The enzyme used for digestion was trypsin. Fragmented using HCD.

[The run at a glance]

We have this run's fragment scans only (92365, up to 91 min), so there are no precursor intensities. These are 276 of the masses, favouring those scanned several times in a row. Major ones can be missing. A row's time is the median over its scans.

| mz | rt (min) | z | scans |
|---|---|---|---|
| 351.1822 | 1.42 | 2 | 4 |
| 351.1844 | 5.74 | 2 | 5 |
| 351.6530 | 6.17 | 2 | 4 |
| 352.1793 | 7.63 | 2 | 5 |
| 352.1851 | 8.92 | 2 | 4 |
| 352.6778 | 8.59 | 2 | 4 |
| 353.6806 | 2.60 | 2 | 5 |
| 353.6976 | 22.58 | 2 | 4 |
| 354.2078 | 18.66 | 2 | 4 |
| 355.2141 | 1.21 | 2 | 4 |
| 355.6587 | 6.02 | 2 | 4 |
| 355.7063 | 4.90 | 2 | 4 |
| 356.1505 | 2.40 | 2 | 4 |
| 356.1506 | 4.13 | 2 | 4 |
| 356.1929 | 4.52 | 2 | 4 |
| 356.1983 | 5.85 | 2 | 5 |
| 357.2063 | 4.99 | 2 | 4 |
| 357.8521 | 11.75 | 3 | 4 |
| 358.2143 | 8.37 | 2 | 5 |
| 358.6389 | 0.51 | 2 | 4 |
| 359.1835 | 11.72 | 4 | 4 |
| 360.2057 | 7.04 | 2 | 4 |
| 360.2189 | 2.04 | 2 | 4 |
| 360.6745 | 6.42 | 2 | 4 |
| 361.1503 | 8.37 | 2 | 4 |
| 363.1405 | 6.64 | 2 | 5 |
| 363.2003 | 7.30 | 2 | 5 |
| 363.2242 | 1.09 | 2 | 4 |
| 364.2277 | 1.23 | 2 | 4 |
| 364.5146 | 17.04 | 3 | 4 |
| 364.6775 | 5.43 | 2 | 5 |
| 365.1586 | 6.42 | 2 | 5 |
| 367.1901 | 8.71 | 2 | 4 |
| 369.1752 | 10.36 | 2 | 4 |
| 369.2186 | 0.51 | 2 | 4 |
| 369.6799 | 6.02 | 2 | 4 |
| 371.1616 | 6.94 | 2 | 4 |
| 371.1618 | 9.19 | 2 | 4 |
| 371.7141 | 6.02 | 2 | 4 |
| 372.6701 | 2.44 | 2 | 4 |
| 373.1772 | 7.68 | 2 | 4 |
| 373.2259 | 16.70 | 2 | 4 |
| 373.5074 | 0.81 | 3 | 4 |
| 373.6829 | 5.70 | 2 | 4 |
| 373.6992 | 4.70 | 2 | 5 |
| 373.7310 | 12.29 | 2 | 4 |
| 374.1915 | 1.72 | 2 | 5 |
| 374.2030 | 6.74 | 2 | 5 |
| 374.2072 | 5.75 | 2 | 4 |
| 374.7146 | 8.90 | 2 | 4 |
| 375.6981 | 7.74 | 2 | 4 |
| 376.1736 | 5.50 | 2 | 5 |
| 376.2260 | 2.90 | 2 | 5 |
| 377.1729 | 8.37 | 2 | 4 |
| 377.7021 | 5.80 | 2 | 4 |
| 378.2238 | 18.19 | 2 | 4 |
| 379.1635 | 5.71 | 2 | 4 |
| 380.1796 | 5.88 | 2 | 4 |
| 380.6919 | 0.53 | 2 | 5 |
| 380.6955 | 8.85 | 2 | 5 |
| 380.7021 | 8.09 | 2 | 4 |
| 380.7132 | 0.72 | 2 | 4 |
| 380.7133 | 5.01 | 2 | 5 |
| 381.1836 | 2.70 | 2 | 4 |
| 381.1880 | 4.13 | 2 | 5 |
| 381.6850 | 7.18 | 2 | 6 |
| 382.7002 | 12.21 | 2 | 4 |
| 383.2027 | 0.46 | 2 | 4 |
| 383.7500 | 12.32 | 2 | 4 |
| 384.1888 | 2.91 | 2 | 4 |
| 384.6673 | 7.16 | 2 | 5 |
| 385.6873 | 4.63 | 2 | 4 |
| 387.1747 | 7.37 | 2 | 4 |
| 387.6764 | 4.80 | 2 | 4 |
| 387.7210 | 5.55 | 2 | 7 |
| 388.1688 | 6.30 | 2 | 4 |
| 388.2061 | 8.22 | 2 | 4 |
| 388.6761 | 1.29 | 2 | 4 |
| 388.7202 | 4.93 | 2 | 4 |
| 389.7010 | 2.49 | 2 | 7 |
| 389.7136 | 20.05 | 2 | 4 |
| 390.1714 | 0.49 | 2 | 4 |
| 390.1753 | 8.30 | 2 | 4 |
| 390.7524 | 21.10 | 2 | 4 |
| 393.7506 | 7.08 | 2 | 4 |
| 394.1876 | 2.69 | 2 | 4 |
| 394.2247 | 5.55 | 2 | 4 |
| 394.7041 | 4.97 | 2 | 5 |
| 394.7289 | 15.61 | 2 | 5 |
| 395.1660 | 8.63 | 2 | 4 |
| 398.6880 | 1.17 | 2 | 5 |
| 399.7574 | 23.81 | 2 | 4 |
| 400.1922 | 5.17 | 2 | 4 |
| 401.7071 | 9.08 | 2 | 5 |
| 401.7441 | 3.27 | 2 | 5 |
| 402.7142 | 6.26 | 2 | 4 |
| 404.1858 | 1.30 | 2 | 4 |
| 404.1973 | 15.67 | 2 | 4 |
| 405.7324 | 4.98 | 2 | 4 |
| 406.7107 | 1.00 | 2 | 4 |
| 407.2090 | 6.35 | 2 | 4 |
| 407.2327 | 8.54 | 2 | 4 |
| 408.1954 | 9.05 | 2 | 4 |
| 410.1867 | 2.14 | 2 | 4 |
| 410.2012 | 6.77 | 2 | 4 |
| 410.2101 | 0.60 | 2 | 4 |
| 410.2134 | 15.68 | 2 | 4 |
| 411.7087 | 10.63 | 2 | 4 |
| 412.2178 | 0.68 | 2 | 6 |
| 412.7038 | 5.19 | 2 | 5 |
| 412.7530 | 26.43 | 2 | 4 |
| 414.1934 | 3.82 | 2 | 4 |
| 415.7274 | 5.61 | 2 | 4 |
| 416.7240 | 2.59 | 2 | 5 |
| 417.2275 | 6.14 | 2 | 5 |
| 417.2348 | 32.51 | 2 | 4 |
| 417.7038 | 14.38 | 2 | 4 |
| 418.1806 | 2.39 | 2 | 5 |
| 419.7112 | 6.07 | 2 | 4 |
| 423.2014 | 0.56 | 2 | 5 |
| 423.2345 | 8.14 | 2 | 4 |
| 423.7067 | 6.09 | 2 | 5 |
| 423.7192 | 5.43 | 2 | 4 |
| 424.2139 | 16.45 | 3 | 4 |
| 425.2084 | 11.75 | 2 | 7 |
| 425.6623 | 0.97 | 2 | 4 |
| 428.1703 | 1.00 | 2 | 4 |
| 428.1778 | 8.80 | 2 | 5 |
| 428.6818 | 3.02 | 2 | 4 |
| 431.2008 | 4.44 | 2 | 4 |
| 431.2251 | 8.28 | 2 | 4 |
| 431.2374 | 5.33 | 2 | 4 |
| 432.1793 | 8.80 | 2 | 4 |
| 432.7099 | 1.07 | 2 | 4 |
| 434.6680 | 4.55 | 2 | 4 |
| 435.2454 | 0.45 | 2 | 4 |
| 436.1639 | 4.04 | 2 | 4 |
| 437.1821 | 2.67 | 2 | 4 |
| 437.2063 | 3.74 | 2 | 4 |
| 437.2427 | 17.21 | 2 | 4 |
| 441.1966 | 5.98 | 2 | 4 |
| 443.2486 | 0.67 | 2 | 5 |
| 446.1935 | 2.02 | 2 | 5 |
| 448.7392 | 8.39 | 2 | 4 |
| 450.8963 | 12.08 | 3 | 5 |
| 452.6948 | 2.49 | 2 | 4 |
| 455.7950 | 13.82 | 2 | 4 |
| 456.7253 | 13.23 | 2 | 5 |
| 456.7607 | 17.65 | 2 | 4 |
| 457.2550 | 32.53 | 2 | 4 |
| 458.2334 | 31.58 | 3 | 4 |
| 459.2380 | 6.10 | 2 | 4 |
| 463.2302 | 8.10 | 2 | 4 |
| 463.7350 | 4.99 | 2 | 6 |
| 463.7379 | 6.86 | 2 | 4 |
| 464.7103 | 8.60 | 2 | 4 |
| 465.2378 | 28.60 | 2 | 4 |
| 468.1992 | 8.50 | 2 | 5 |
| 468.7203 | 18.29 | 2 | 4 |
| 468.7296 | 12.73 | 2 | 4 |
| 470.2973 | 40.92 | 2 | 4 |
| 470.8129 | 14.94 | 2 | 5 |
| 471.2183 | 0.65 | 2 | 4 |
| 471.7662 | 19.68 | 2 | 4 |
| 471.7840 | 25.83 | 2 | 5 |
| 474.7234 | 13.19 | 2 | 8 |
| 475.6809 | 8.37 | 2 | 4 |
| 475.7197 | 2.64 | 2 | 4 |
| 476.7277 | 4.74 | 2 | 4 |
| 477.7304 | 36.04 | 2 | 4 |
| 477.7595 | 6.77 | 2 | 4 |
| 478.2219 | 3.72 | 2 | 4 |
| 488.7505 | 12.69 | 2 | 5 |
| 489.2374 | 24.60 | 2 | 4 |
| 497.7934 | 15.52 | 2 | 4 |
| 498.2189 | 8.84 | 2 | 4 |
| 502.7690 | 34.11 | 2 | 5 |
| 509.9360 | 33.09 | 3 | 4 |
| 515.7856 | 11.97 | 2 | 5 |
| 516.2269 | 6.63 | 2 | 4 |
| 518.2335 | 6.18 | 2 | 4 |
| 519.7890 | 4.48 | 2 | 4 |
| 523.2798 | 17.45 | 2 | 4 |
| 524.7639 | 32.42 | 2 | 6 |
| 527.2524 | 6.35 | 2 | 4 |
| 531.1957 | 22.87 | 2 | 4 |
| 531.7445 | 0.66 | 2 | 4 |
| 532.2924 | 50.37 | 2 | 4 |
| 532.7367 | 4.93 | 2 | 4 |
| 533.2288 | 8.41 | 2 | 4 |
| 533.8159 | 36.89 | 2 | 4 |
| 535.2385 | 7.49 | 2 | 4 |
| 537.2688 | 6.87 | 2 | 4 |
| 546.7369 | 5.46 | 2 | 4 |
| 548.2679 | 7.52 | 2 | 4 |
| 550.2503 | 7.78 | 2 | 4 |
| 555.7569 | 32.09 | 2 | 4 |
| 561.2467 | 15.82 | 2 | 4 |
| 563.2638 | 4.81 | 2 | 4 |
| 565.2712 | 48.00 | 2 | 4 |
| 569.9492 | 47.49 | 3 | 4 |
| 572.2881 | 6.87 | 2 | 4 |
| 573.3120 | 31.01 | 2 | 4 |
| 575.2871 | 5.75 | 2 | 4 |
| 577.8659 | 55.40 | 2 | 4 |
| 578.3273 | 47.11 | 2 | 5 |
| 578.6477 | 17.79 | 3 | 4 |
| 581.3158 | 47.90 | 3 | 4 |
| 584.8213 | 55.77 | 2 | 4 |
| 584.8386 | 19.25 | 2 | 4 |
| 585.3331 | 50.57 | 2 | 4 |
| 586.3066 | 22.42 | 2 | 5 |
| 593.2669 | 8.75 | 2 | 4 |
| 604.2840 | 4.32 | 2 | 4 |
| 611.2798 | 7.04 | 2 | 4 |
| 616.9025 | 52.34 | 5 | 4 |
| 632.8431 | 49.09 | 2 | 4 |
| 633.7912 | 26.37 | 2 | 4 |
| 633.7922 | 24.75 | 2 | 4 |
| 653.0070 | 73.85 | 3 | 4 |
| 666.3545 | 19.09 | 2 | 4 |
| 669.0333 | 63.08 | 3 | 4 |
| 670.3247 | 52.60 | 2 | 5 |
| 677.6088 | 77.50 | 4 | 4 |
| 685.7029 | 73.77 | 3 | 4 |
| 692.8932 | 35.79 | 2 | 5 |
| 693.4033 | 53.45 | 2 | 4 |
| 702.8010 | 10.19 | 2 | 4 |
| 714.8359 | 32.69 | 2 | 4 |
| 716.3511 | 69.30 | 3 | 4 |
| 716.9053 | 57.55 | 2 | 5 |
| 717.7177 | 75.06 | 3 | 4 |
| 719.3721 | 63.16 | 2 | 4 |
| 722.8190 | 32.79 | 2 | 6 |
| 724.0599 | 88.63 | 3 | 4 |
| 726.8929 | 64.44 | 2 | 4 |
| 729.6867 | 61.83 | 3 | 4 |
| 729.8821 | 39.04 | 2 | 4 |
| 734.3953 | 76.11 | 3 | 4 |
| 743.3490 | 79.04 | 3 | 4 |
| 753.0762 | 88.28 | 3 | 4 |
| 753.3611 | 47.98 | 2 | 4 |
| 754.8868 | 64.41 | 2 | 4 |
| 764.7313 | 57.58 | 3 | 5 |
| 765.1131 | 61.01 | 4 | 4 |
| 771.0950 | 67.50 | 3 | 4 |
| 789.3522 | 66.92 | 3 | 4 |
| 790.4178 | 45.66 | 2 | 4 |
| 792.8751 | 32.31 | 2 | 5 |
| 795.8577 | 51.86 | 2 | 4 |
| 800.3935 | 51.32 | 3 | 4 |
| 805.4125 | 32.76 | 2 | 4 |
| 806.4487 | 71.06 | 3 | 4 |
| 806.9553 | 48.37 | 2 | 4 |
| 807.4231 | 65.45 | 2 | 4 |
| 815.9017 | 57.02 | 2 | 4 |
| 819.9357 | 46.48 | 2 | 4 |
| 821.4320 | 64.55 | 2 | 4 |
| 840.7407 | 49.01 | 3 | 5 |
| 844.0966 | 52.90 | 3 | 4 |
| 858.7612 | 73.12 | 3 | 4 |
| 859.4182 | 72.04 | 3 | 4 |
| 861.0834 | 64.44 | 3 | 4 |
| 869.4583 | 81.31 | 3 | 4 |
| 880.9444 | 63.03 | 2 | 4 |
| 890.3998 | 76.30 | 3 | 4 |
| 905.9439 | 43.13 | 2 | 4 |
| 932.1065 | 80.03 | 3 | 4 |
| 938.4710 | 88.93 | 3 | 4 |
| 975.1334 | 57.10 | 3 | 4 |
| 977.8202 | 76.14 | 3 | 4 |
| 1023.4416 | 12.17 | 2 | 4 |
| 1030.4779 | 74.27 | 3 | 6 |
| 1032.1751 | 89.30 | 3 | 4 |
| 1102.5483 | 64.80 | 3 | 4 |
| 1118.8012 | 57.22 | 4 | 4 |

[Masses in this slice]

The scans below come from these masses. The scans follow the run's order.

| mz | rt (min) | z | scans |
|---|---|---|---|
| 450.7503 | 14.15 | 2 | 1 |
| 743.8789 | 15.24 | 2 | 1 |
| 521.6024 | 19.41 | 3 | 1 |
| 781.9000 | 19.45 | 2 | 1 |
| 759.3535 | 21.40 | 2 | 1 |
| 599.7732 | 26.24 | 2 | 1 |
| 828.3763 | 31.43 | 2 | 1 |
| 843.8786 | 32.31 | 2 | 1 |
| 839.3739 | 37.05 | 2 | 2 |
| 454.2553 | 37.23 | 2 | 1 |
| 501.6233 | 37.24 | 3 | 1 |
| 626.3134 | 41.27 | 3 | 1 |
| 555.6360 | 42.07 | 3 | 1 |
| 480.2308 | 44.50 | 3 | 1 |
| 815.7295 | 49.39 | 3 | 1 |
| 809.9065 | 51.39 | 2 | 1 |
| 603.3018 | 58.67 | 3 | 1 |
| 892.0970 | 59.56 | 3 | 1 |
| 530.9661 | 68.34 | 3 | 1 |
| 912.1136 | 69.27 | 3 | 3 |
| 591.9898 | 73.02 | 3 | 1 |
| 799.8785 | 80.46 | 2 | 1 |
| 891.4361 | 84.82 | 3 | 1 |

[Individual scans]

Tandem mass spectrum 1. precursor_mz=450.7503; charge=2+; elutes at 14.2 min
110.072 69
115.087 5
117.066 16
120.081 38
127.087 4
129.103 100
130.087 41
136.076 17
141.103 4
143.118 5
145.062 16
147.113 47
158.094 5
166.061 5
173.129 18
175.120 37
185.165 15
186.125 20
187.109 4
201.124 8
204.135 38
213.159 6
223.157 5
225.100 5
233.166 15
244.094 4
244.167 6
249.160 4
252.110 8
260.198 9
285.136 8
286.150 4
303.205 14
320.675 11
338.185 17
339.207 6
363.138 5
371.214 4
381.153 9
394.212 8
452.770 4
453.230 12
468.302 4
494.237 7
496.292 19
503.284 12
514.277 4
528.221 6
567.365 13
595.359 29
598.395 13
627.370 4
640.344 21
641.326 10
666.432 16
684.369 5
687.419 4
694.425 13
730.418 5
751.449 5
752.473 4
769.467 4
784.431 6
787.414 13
Identified fragments: y1 +K 147.113; y2 +L 260.198; y4 +NE 503.284; y5 +H 640.344; y5++ 320.675; y6 +F 787.414; y6++ 394.212; y1-H2O 129.103; y1-NH3 130.087; a2 233.166; HNE internal 381.153; HNEL internal 494.237; FHNE internal 528.221; imm(H) 110.072; imm(F) 120.081
Plausible peptides:
#1 IFHNELK (very likely)

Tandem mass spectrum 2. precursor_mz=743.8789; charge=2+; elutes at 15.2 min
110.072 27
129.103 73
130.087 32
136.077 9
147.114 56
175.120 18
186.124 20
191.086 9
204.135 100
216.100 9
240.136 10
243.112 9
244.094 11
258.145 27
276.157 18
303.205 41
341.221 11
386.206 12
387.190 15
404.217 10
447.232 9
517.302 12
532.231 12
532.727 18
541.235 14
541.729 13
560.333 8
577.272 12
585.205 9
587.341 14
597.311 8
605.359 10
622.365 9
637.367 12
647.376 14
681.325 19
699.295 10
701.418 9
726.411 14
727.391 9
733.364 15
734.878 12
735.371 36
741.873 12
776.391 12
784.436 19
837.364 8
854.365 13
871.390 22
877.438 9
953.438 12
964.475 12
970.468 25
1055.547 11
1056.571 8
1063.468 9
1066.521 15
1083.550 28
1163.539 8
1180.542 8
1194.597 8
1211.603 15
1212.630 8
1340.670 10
Identified fragments: y1 +K 147.114; y2 +E 276.157; y3 +Q 404.217; y4 +L 517.302; b2 +QN 243.112; b7 871.390; b8 +V 970.468; b9 +L 1083.550; b10 +Q 1211.603; b11 +E 1340.670; y1-H2O 129.103; y1-NH3 130.087; y2-H2O 258.145; y3-H2O 386.206; y3-NH3 387.190; b7-NH3 854.365; b8-NH3 953.438; b9-NH3 1066.521; b10-NH3 1194.597; b10-H2O++ 597.311; p-H2O++ 734.878; p-NH3++ 735.371; VLQ internal 341.221
Plausible peptides:
#1 QNVERDEVLQEK (near certain)

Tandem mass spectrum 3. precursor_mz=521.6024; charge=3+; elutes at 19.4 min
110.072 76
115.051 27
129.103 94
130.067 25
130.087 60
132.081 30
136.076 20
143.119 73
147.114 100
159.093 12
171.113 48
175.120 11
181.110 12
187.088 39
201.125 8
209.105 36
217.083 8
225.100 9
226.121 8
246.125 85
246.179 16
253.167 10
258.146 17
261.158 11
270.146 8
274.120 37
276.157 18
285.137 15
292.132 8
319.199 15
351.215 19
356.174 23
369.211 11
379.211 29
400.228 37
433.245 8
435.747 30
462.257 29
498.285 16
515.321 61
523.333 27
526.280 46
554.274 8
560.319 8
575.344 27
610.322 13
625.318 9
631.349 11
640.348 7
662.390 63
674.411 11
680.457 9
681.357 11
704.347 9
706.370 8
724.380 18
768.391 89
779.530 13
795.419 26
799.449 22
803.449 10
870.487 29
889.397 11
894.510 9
Identified fragments: y1 +K 147.114; y2 +E 276.157; y4 +SV 462.257; y5 +I 575.344; y6 +V 674.411; y7 +E 803.449; b8 889.397; y1-H2O 129.103; y1-NH3 130.087; y2-H2O 258.146; y2-NH3++ 130.067
Plausible peptides:
#1 KTDAQSEEVISVEK (toss-up)
#2 KTDAQSEEVLSVEK (toss-up)
The I/L forms fit the peaks equally well.

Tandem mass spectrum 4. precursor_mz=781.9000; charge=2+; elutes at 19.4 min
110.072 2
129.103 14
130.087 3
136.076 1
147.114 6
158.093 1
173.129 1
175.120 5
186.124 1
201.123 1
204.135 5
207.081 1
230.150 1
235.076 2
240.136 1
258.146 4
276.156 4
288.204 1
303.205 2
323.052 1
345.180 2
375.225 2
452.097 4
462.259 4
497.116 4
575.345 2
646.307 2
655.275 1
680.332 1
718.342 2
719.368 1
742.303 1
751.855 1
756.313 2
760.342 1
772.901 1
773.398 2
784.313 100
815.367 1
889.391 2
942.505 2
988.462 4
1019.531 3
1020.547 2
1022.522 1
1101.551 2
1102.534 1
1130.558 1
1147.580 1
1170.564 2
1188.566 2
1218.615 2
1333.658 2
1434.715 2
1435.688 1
Identified fragments: y1 +K 147.114; y2 +E 276.156; y3 +V 375.225; y4 +S 462.259; y5 +I 575.345; y9 1019.531; y10 +Q 1147.580; y11 +A 1218.615; y12 +D 1333.658; y13 +T 1434.715; b2 +KT 230.150; b3 +D 345.180; b7 760.342; b8 +E 889.391; b9 +V 988.462; b10 +I 1101.551; b11 +S 1188.566; y1-H2O 129.103; y1-NH3 130.087; y2-H2O 258.146; y10-NH3 1130.558; b11-H2O 1170.564; p-H2O++ 772.901; p-NH3++ 773.398
Plausible peptides:
#1 KTDAQSEEVISVEK (toss-up)
#2 KTDAQSEEVLSVEK (toss-up)
The I/L forms fit the peaks equally well.

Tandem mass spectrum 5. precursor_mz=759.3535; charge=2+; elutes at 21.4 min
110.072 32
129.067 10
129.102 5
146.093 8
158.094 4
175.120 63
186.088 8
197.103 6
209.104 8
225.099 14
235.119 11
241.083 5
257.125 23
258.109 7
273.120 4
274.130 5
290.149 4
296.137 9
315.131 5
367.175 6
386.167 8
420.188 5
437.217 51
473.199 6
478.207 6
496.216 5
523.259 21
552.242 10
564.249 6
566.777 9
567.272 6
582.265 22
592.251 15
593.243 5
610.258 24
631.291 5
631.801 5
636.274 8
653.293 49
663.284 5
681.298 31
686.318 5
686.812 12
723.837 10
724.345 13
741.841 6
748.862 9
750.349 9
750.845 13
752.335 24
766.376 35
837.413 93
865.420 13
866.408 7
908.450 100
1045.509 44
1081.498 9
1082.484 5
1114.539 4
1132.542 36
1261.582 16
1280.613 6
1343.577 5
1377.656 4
Identified fragments: y1 +R 175.120; y2 +D 290.149; y3 +F 437.217; y4 +D 552.242; y5 +T 653.293; y6 +I 766.376; y7 +A 837.413; y8 +A 908.450; y9 +H 1045.509; y9++ 523.259; y10 +S 1132.542; y10++ 566.777; y11 +E 1261.582; y11++ 631.291; y13++ +GQ 723.837; b2 +AG 129.067; b3 +Q 257.125; b4 +E 386.167; b5 +S 473.199; b6 +H 610.258; b7 +A 681.298; b8 +A 752.335; b9 +I 865.420; b11 +TD 1081.498; b13 +FD 1343.577; y1-NH3 158.094; y2-NH3 273.120; y3-NH3 420.188; y5-NH3 636.274; y10-H2O 1114.539; y12-H2O++ 686.318; y12-NH3++ 686.812; b6-H2O 592.251; b7-H2O 663.284; a6 582.265; a8 724.345; p-H2O++ 750.349; p-NH3++ 750.845; GQ internal 186.088; SH-CO internal 197.103; HA internal 209.104; SH internal 225.099; QE internal 258.109; SHA internal 296.137; GQE internal 315.131; SHAA internal 367.175; imm(H) 110.072
Plausible peptides:
#1 AGQESHAAITDFDR (near certain)

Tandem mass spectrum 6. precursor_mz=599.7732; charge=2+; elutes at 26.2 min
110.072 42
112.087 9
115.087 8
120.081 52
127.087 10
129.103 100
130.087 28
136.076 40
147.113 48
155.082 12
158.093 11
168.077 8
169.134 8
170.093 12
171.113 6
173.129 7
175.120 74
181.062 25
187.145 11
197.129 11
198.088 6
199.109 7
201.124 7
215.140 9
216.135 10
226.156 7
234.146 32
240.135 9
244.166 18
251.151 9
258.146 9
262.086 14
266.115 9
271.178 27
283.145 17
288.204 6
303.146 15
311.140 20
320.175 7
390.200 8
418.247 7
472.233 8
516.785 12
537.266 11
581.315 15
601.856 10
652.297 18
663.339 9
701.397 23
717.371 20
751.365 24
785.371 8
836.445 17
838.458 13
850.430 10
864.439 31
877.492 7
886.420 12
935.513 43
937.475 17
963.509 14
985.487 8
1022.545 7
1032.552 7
Identified fragments: y1 +K 147.113; y3 +NE 390.200; y4 +F 537.266; y5 +D 652.297; y6 +V 751.365; y7 +V 850.430; y8 +S 937.475; b2 +NM(+15.99) 262.086; y1-H2O 129.103; y1-NH3 130.087; y2-H2O 258.146; b2-CH4SO 198.088; imm(F) 120.081
Plausible peptides:
#1 NM(+15.99)SVVDFNEK (near certain)

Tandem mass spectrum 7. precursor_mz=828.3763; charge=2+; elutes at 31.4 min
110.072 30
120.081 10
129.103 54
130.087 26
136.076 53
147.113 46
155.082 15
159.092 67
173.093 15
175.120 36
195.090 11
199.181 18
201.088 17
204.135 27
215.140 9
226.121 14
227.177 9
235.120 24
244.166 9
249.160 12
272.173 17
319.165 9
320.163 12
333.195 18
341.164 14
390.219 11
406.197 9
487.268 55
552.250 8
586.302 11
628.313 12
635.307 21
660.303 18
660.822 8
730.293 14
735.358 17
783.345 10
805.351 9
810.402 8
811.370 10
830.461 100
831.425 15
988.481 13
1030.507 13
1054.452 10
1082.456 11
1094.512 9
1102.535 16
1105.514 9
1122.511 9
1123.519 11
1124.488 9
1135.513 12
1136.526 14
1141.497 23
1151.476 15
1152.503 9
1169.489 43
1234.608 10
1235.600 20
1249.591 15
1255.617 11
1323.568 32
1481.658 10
Identified fragments: y1 +K 147.113; y2 +W 333.195; y3 +G 390.219; y4 +P 487.268; y10++ 635.307; b2 +AE 201.088; b7 805.351; b9 +NY 1082.456; b10 +S 1169.489; b12 +PG 1323.568; y1-H2O 129.103; y1-NH3 130.087; y9-NH3 1105.514; b10-H2O 1151.476; a2 173.093; a10 1141.497; PGW internal 341.164; imm(F) 120.081; imm(Y) 136.076; imm(W) 159.092
Plausible peptides:
#1 AEADFRDNYSPGWK (near certain)

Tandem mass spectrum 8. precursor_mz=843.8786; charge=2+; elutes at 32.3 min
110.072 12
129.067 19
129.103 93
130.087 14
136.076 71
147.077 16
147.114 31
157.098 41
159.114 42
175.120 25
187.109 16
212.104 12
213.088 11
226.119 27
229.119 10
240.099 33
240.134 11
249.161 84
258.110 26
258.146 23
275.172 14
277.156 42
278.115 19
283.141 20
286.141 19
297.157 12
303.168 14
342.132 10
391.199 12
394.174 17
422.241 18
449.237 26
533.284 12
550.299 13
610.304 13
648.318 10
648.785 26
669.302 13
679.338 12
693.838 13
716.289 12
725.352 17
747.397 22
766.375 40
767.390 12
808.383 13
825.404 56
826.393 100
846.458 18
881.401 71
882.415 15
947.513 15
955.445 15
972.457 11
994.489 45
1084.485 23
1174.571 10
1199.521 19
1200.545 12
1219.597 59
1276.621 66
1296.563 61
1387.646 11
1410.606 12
Identified fragments: y1 +K 147.114; y2 +Q 275.172; y4 +SS 449.237; y6 +FE 725.352; y7 +T 826.393; y8 +E 955.445; y9 +E 1084.485; y10 +D 1199.521; y11 +P 1296.563; y11++ 648.785; y12 +N 1410.606; b2 +IY 277.156; b3 +N 391.199; y1-H2O 129.103; y1-NH3 130.087; y2-NH3 258.146; y7-H2O 808.383; a2 249.161; PDE internal 342.132; imm(Y) 136.076
Plausible peptides:
#1 IYNPDEETFESSQK (near certain)

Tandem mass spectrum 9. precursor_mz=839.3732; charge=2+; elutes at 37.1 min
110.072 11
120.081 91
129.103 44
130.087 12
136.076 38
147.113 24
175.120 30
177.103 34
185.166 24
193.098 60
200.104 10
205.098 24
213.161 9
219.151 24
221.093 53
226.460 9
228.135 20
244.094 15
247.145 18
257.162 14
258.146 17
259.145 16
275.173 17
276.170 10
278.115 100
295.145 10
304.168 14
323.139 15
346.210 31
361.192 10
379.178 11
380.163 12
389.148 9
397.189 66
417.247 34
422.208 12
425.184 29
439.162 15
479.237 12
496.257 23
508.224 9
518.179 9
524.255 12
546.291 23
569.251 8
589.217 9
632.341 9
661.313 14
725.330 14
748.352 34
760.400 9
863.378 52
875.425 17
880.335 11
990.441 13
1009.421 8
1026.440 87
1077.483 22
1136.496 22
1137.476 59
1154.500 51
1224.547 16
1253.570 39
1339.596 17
Identified fragments: y1 +K 147.113; y2 +Q 275.173; y3 +A 346.210; y4 +A 417.247; y5 +E 546.291; y6 +D 661.313; y7 +S 748.352; y8 +D 863.378; y9 +Y 1026.440; y10 +Q 1154.500; y11 +V 1253.570; b2 +GY 221.093; b3 +G 278.115; b4 +F 425.184; b5 +V 524.255; y1-H2O 129.103; y1-NH3 130.087; y2-H2O 257.162; y2-NH3 258.146; y9-NH3 1009.421; y10-H2O 1136.496; y10-NH3 1137.476; a2 193.098; a4 397.189; a5 496.257; GF-CO internal 177.103; AQ internal 200.104; GF internal 205.098; FV-CO internal 219.151; VQ internal 228.135; FV internal 247.145; GFV internal 304.168; imm(F) 120.081; imm(Y) 136.076
Plausible peptides:
#1 GYGFVQYDSDEAAQK (toss-up)
#2 GYGFVQYDSEDAAQK (toss-up)
The evidence is split between these peptides.

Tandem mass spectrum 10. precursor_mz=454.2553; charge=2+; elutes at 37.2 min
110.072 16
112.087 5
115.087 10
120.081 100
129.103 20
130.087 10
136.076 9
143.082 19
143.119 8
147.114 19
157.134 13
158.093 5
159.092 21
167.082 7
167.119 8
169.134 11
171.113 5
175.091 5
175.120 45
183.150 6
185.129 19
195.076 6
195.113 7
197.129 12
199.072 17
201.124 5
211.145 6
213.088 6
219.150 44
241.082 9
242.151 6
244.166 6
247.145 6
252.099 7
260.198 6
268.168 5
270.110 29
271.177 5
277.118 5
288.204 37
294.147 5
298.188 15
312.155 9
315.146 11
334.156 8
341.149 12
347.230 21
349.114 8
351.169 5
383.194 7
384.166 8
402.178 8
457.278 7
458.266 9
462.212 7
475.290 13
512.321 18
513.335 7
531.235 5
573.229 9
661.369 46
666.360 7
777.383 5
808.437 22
Identified fragments: y1 +K 147.114; y2 +I 260.198; y3 +S 347.230; y4 +Q 475.290; y5 +W 661.369; y6 +F 808.437; b2 +VF 247.145; y1-H2O 129.103; y1-NH3 130.087; y4-H2O 457.278; y4-NH3 458.266; a2 219.150; WQS-H2O internal 384.166; WQS internal 402.178; FWQ internal 462.212; imm(F) 120.081; imm(W) 159.092
Plausible peptides:
#1 VFWQSIK (near certain)

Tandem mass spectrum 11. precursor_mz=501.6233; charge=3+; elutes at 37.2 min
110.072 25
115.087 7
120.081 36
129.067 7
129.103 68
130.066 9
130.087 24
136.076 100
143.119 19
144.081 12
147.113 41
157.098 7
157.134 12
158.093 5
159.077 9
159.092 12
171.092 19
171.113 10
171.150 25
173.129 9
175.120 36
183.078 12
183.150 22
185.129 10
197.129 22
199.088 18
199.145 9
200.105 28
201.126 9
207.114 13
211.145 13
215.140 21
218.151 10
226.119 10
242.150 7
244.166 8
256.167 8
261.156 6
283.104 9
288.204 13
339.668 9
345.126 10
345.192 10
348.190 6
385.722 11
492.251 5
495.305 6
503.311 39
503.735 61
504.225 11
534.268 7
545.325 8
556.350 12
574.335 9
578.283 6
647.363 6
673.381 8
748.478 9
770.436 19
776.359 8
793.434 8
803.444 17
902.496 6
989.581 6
Identified fragments: y1 +K 147.113; y2 +A 218.151; y6 556.350; y10 989.581; y1-H2O 129.103; y1-NH3 130.087; y2-NH3 201.126; a2 215.140; imm(F) 120.081
Plausible peptides:
#1 EITGIASFKPAAVAK (very likely)

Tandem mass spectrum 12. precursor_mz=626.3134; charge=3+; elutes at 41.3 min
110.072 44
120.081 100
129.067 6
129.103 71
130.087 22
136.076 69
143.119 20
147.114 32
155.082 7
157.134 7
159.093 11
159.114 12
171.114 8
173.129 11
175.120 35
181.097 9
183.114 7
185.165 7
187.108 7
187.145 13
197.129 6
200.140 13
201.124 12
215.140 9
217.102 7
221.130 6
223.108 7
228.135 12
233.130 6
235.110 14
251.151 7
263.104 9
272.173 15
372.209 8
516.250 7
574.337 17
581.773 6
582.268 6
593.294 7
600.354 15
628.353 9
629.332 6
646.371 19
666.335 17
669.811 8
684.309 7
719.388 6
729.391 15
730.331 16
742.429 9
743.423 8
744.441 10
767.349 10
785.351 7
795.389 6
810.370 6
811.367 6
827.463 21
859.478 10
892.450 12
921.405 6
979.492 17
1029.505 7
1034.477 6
Identified fragments: y1 +R 175.120; y2 +P 272.173; y5 +TNI 600.354; y6 +E 729.391; y7 +Y 892.450; y8 +S 979.492; b2 +LH 251.151; b6 684.309; b7 +T 785.351; b7-H2O 767.349; imm(H) 110.072; imm(F) 120.081; imm(Y) 136.076
Plausible peptides:
#1 LHDGNFTLSYETNIPR (near certain)

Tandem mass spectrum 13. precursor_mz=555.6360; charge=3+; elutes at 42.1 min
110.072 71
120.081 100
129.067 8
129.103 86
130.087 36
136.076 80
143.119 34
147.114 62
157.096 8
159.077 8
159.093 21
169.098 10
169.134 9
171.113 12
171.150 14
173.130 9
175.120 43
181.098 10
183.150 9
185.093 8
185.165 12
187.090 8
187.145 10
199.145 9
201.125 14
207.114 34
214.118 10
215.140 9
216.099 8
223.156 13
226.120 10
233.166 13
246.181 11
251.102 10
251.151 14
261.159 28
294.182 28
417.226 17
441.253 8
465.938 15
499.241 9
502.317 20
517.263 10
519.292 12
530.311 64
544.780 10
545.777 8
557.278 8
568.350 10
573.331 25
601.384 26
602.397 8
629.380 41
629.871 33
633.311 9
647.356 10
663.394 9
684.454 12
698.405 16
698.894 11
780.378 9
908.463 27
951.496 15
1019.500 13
Identified fragments: y1 +K 147.114; y2 +V 246.181; y4 +SW 519.292; y5 +Q 647.356; y8 +GGF 908.463; b3 +RPY 417.226; b4 +L 530.311; b5 +V 629.380; y1-H2O 129.103; y1-NH3 130.087; y9-NH3 1019.500; a4 502.317; a5 601.384; imm(F) 120.081; imm(Y) 136.076; imm(W) 159.093
Plausible peptides:
#1 RPYLVQGGFQSWVK (near certain)

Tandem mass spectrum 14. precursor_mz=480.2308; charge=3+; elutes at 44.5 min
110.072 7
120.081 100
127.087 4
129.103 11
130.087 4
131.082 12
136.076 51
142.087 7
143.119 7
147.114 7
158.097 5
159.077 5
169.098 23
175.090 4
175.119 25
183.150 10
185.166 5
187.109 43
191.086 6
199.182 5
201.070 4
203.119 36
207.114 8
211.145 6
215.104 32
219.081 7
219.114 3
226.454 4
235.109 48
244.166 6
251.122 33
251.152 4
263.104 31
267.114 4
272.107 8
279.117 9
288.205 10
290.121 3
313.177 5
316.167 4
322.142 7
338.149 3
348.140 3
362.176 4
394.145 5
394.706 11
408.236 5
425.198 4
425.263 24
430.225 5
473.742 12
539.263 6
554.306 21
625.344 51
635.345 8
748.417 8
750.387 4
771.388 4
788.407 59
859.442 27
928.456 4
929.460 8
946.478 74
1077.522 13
Identified fragments: y1 +R 175.119; y2 +L 288.205; y3 +H 425.263; y4 +E 554.306; y5 +A 625.344; y5++ 313.177; y6 +Y 788.407; y6++ 394.706; y7 +A 859.442; y7++ 430.225; y8 +S 946.478; y8++ 473.742; y9 +M 1077.522; y9++ 539.263; b2 +VD 215.104; b3 +F 362.176; y3-NH3 408.236; y6-NH3 771.388; y8-NH3 929.460; a2 187.109; SA-CO internal 131.082; SA internal 159.077; MS-CO internal 191.086; MS-H2O internal 201.070; AY-CO internal 207.114; MS internal 219.081; AY internal 235.109; FM-CO internal 251.122; HL internal 251.152; DF internal 263.104; FM internal 279.117; SAY internal 322.142; AEH internal 338.149; DFM internal 394.145; imm(H) 110.072; imm(F) 120.081; imm(Y) 136.076
Plausible peptides:
#1 VDFMSAYAEHLR (near certain)

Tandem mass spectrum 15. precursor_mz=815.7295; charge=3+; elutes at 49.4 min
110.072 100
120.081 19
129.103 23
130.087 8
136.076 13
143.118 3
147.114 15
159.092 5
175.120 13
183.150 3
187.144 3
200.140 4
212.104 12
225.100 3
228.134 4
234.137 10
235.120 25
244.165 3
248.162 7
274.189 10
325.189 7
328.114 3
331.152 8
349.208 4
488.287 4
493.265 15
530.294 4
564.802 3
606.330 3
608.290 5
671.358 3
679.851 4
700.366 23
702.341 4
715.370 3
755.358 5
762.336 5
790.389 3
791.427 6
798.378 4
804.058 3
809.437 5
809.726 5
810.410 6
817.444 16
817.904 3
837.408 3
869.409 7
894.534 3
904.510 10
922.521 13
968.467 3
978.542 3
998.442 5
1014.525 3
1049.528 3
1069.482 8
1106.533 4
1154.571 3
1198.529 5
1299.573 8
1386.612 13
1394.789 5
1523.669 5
Identified fragments: y1 +K 147.114; y2 +T 248.162; y3 +T 349.208; y5 +GS 493.265; y6 +D 608.290; y7 +F 755.358; y8 +N 869.409; y9 +E 998.442; y10 +A 1069.482; y11 +E 1198.529; y12 +T 1299.573; y13 +S 1386.612; y14 +H 1523.669; y14++ 762.336; y21++ 1154.571; b2 +HP 235.120; b7 809.437; b8 +L 922.521; b9++ +H 530.294; y1-H2O 129.103; y1-NH3 130.087; b3-H2O 331.152; b7-H2O 791.427; b8-H2O 904.510; b10-H2O++ 564.802; b12-H2O++ 679.851; b13-H2O++ 715.370; b15-NH3++ 837.408; p-H2O+++ 809.726; NI-CO internal 200.140; PN internal 212.104; HS internal 225.100; NI internal 228.134; PNI internal 325.189; imm(H) 110.072; imm(F) 120.081
Plausible peptides:
#1 HPNILSFLHSTEAENFDGSTTK (near certain)

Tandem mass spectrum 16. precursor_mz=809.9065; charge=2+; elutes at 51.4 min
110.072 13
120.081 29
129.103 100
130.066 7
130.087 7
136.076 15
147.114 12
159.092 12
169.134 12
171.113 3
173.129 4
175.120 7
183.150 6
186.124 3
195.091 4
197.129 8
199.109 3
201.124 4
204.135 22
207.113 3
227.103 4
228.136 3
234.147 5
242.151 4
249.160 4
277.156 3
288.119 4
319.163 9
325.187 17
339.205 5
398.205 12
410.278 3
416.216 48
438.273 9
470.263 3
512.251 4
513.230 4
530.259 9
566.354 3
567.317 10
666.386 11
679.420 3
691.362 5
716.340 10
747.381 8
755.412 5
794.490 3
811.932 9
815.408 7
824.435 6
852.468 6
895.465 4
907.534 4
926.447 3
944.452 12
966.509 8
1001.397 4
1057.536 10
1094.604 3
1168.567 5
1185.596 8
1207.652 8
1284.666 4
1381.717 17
Identified fragments: y1 +K 147.114; y2 +S 234.147; y4 +FM 512.251; y1-H2O 129.103; y1-NH3 130.087; imm(H) 110.072; imm(F) 120.081
Plausible peptides:
#1 APGFAHLQGLDFMSK (toss-up)

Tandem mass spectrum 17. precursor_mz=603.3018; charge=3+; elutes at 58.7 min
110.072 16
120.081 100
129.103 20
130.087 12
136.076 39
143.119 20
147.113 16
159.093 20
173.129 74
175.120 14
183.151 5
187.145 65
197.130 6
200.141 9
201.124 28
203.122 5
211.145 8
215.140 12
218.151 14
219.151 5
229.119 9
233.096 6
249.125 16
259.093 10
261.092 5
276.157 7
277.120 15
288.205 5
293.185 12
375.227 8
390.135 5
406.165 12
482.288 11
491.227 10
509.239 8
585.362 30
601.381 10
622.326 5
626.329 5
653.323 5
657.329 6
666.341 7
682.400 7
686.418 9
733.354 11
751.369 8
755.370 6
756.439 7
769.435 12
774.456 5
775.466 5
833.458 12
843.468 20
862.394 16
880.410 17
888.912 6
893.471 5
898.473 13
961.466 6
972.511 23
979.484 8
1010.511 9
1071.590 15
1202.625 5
Identified fragments: y1 +K 147.113; y2 +A 218.151; y7 756.439; y8 +S 843.468; y9 +E 972.511; y10 +V 1071.590; y11 +M 1202.625; y12++ +E 666.341; b2 +SL 201.124; y1-H2O 129.103; y1-NH3 130.087; y2-H2O 200.141; y12-H2O++ 657.329; a2 173.129; EEM internal 390.135; FEE internal 406.165; imm(F) 120.081
Plausible peptides:
#1 SLFEEMVESGLRPDAK (near certain)

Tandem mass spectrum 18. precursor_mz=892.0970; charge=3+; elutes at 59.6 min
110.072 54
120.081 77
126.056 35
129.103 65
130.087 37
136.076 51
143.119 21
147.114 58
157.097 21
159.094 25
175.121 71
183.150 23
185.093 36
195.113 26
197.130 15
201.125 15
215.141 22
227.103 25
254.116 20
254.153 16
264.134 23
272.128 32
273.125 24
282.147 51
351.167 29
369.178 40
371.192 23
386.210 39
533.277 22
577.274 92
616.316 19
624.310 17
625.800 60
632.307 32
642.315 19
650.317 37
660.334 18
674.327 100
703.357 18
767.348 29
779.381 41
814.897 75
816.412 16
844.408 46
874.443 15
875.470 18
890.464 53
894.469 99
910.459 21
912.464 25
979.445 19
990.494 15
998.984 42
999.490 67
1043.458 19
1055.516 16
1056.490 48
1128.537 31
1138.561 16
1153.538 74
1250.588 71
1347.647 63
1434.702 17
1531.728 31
Identified fragments: y1 +R 175.121; y6 844.408; y8 +PD 1056.490; y9 +P 1153.538; y9++ 577.274; y10 +P 1250.588; y10++ 625.800; y11 +P 1347.647; y11++ 674.327; y13 +PS 1531.728; y14++ +P 814.897; y18++ 998.984; b2-H2O 185.093; b3-H2O 272.128; b4-H2O 371.192; PP internal 195.113; VT internal 201.125; SPP-H2O internal 264.134; SPP internal 282.147; SPPS internal 369.178; PDFMIY internal 767.348; imm(F) 120.081; imm(Y) 136.076; y18++ isotope 999.490
Plausible peptides:
#1 TTSVTTSPPSSPPSPPPPDFMIYDR (very likely)

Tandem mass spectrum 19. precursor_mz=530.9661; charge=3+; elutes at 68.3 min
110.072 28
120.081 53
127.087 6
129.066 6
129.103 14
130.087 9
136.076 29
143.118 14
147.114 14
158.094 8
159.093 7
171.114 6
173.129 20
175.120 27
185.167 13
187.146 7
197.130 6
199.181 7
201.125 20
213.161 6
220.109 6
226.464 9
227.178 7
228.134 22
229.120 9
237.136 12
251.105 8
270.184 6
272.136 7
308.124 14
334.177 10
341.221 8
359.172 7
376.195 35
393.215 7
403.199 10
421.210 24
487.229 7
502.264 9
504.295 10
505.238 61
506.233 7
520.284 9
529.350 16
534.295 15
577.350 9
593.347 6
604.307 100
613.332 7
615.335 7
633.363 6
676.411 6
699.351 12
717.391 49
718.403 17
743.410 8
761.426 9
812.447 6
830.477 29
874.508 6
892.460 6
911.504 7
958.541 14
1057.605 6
Identified fragments: y1 +R 175.120; y3 +SN 376.195; y4 +E 505.238; y5 +V 604.307; y6 +L 717.391; y7 +L 830.477; y8 +Q 958.541; y9 +V 1057.605; b2 +IS 201.125; b4 +YG 421.210; b5 +L 534.295; b6 +V 633.363; b7 +Q 761.426; b8 +L 874.508; y1-NH3 158.094; y2-NH3 272.136; y3-NH3 359.172; y4-H2O 487.229; b4-H2O 403.199; b7-H2O 743.410; a2 173.129; a4 393.215; GL-CO internal 143.118; GL internal 171.114; LV-CO internal 185.167; LL-CO internal 199.181; LV internal 213.161; LL internal 227.178; VQ internal 228.134; VE internal 229.120; SY internal 251.105; GLV internal 270.184; SYG internal 308.124; YGL internal 334.177; LVQ internal 341.221; imm(Y) 136.076
Plausible peptides:
#1 ISYGLVQLLVESNR (near certain)

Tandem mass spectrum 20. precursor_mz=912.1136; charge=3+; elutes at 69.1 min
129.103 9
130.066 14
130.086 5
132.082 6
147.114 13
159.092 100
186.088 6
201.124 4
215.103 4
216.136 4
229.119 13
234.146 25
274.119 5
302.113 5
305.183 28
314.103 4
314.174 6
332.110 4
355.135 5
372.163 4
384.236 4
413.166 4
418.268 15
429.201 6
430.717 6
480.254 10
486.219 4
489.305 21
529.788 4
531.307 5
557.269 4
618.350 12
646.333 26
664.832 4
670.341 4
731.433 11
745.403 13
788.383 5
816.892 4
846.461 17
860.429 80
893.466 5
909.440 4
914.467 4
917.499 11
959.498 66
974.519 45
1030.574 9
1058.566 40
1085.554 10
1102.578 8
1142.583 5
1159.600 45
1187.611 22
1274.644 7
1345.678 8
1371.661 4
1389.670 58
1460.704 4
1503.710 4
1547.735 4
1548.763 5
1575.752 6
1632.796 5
Identified fragments: y1 +K 147.114; y2 +S 234.146; y3 +A 305.183; y4 +L 418.268; y5 +A 489.305; y6 +E 618.350; y7 +L 731.433; y8 +D 846.461; y9 +A 917.499; y10 +G 974.519; y11 +Q 1102.578; y12 +G 1159.600; y13 +W 1345.678; y14 +D 1460.704; y15 +S 1547.735; b3 +RLN 384.236; b4 +F 531.307; b5 +D 646.333; b6 +V 745.403; b7 +D 860.429; b7++ 430.717; b8 +V 959.498; b8++ 480.254; b9 +V 1058.566; b9++ 529.788; b10 +E 1187.611; b11 +S 1274.644; b12 +D 1389.670; b13 +W 1575.752; b13++ 788.383; b14++ +G 816.892; y1-H2O 129.103; y1-NH3 130.086; y2-H2O 216.136; y4-NH3++ 201.124; y11-NH3 1085.554; y12-NH3 1142.583; y13-NH3++ 664.832; b12-H2O 1371.661; a9 1030.574; GQ internal 186.088; DV internal 215.103; VE internal 229.119; DW-CO internal 274.119; DW internal 302.113; VDV internal 314.174; ESD internal 332.110; DVDV internal 429.201; imm(W) 159.092
Plausible peptides:
#1 RLNFDVDVVESDWGQGADLEALASK (near certain)

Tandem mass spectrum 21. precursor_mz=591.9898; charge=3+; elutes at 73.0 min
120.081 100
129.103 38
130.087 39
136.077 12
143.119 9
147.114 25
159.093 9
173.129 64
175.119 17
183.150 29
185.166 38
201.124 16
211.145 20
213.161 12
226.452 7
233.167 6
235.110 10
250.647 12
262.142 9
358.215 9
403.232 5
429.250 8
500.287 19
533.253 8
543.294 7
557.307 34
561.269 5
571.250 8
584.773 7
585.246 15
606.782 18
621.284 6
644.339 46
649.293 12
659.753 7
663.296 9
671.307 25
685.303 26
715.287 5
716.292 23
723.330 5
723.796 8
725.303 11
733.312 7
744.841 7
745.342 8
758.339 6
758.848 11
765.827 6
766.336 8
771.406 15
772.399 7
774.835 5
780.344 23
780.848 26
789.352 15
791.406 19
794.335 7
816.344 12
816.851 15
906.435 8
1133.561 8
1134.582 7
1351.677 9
Identified fragments: y1 +R 175.119; y3 +VE 403.232; y4 +P 500.287; y4++ 250.647; y5 +G 557.307; y6 +S 644.339; y7 +F 791.406; y8 +D 906.435; y11 +GGL 1133.561; y13 +FA 1351.677; b2 +VI 213.161; y15-H2O++ 772.399; a2 185.166; PIF internal 358.215; PIFA internal 429.250; PIFAGG internal 543.294; imm(F) 120.081
Plausible peptides:
#1 VIPIFAGGLDFSGPVER (near certain)

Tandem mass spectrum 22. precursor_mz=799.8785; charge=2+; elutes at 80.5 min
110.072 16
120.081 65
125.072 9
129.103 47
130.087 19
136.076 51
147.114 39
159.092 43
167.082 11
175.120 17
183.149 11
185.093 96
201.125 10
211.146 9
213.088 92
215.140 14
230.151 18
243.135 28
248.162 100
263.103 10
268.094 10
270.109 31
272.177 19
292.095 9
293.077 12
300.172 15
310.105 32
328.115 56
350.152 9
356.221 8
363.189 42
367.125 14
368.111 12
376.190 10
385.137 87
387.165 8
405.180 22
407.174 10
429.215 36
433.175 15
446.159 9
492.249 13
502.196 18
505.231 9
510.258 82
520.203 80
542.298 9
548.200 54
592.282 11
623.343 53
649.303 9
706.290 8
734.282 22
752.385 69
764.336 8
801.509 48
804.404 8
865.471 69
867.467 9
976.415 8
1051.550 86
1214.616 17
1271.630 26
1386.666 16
Identified fragments: y1 +K 147.114; y2 +T 248.162; y3 +D 363.189; y4 +F 510.258; y5 +I 623.343; y6 +E 752.385; y7 +I 865.471; y8 +W 1051.550; y9 +Y 1214.616; y10 +G 1271.630; y11 +D 1386.666; b2 +DP 213.088; b3 +D 328.115; b4 +G 385.137; b5 +Y 548.200; b6 +W 734.282; b8 +IE 976.415; y1-H2O 129.103; y1-NH3 130.087; y2-H2O 230.151; y4-H2O 492.249; b3-H2O 310.105; b4-H2O 367.125; a2 185.093; a5 520.203; a6 706.290; IE-CO internal 215.140; IE internal 243.135; FD internal 263.103; PDG internal 270.109; WI-CO internal 272.177; WI internal 300.172; YW internal 350.152; IEI internal 356.221; IFD internal 376.190; GYW internal 407.174; WIE internal 429.215; PDGY internal 433.175; EIFD internal 505.231; WIEI internal 542.298; YWIE internal 592.282; imm(F) 120.081; imm(Y) 136.076; imm(W) 159.092
Plausible peptides:
#1 DPDGYWIEIFDTK (very likely)

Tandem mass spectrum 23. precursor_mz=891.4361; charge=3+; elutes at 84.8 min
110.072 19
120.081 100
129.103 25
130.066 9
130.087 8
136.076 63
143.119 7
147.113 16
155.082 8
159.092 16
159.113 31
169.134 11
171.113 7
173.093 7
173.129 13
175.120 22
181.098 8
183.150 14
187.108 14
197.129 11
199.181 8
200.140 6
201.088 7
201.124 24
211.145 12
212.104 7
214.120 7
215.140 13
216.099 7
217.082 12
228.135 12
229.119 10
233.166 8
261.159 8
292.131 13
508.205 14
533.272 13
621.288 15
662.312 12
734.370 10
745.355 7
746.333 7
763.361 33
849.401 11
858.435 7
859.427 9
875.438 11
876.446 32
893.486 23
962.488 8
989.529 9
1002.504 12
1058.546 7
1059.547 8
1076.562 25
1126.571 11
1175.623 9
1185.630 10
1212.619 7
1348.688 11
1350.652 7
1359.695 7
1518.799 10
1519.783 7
Identified fragments: y1 +K 147.113; y5 533.272; y6 +E 662.312; y7 +T 763.361; y8 +L 876.446; y9 +L 989.529; y10 +S 1076.562; y11 +V 1175.623; b2 +TD 217.082; b4 +YQ 508.205; b5 +L 621.288; b6 +I 734.370; b7 +D 849.401; b8 +I 962.488; y1-H2O 129.103; y1-NH3 130.087; y3-NH3++ 173.093; y7-H2O 745.355; y7-NH3 746.333; y8-H2O 858.435; y8-NH3 859.427; y10-H2O 1058.546; y10-NH3 1059.547; VS-CO internal 159.113; IS-CO internal 173.129; VS internal 187.108; LT-H2O internal 197.129; IS internal 201.124; LT internal 215.140; NT internal 216.099; ID internal 229.119; YQ internal 292.131; imm(F) 120.081; imm(Y) 136.076
Plausible peptides:
#1 TDYQLIDISEDGFVSLLTENGNTK (near certain)

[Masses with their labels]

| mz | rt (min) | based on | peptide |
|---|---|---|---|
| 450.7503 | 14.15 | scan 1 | IFHNELK |
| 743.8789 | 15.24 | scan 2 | QNVERDEVLQEK |
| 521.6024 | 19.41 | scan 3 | KTDAQSEEVISVEK (I or L uncertain) |
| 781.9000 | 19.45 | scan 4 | KTDAQSEEVISVEK (I or L uncertain) |
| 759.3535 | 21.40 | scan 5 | AGQESHAAITDFDR |
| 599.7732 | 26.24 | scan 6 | NM(+15.99)SVVDFNEK |
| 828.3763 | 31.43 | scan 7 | AEADFRDNYSPGWK |
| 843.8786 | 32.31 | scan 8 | IYNPDEETFESSQK |
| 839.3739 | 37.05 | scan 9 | GYGFVQYDSDEAAQK (uncertain) |
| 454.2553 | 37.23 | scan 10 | VFWQSIK |
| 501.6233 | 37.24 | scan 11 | EITGIASFKPAAVAK |
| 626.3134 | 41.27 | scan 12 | LHDGNFTLSYETNIPR |
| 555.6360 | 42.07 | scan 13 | RPYLVQGGFQSWVK |
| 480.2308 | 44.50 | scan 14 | VDFMSAYAEHLR |
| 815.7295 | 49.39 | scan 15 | HPNILSFLHSTEAENFDGSTTK |
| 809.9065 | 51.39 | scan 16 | APGFAHLQGLDFMSK (uncertain) |
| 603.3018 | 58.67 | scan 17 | SLFEEMVESGLRPDAK |
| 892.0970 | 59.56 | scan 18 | TTSVTTSPPSSPPSPPPPDFMIYDR |
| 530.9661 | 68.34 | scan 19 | ISYGLVQLLVESNR |
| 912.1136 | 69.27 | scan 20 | RLNFDVDVVESDWGQGADLEALASK |
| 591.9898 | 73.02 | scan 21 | VIPIFAGGLDFSGPVER |
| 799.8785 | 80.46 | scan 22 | DPDGYWIEIFDTK |
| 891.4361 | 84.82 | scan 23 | TDYQLIDISEDGFVSLLTENGNTK |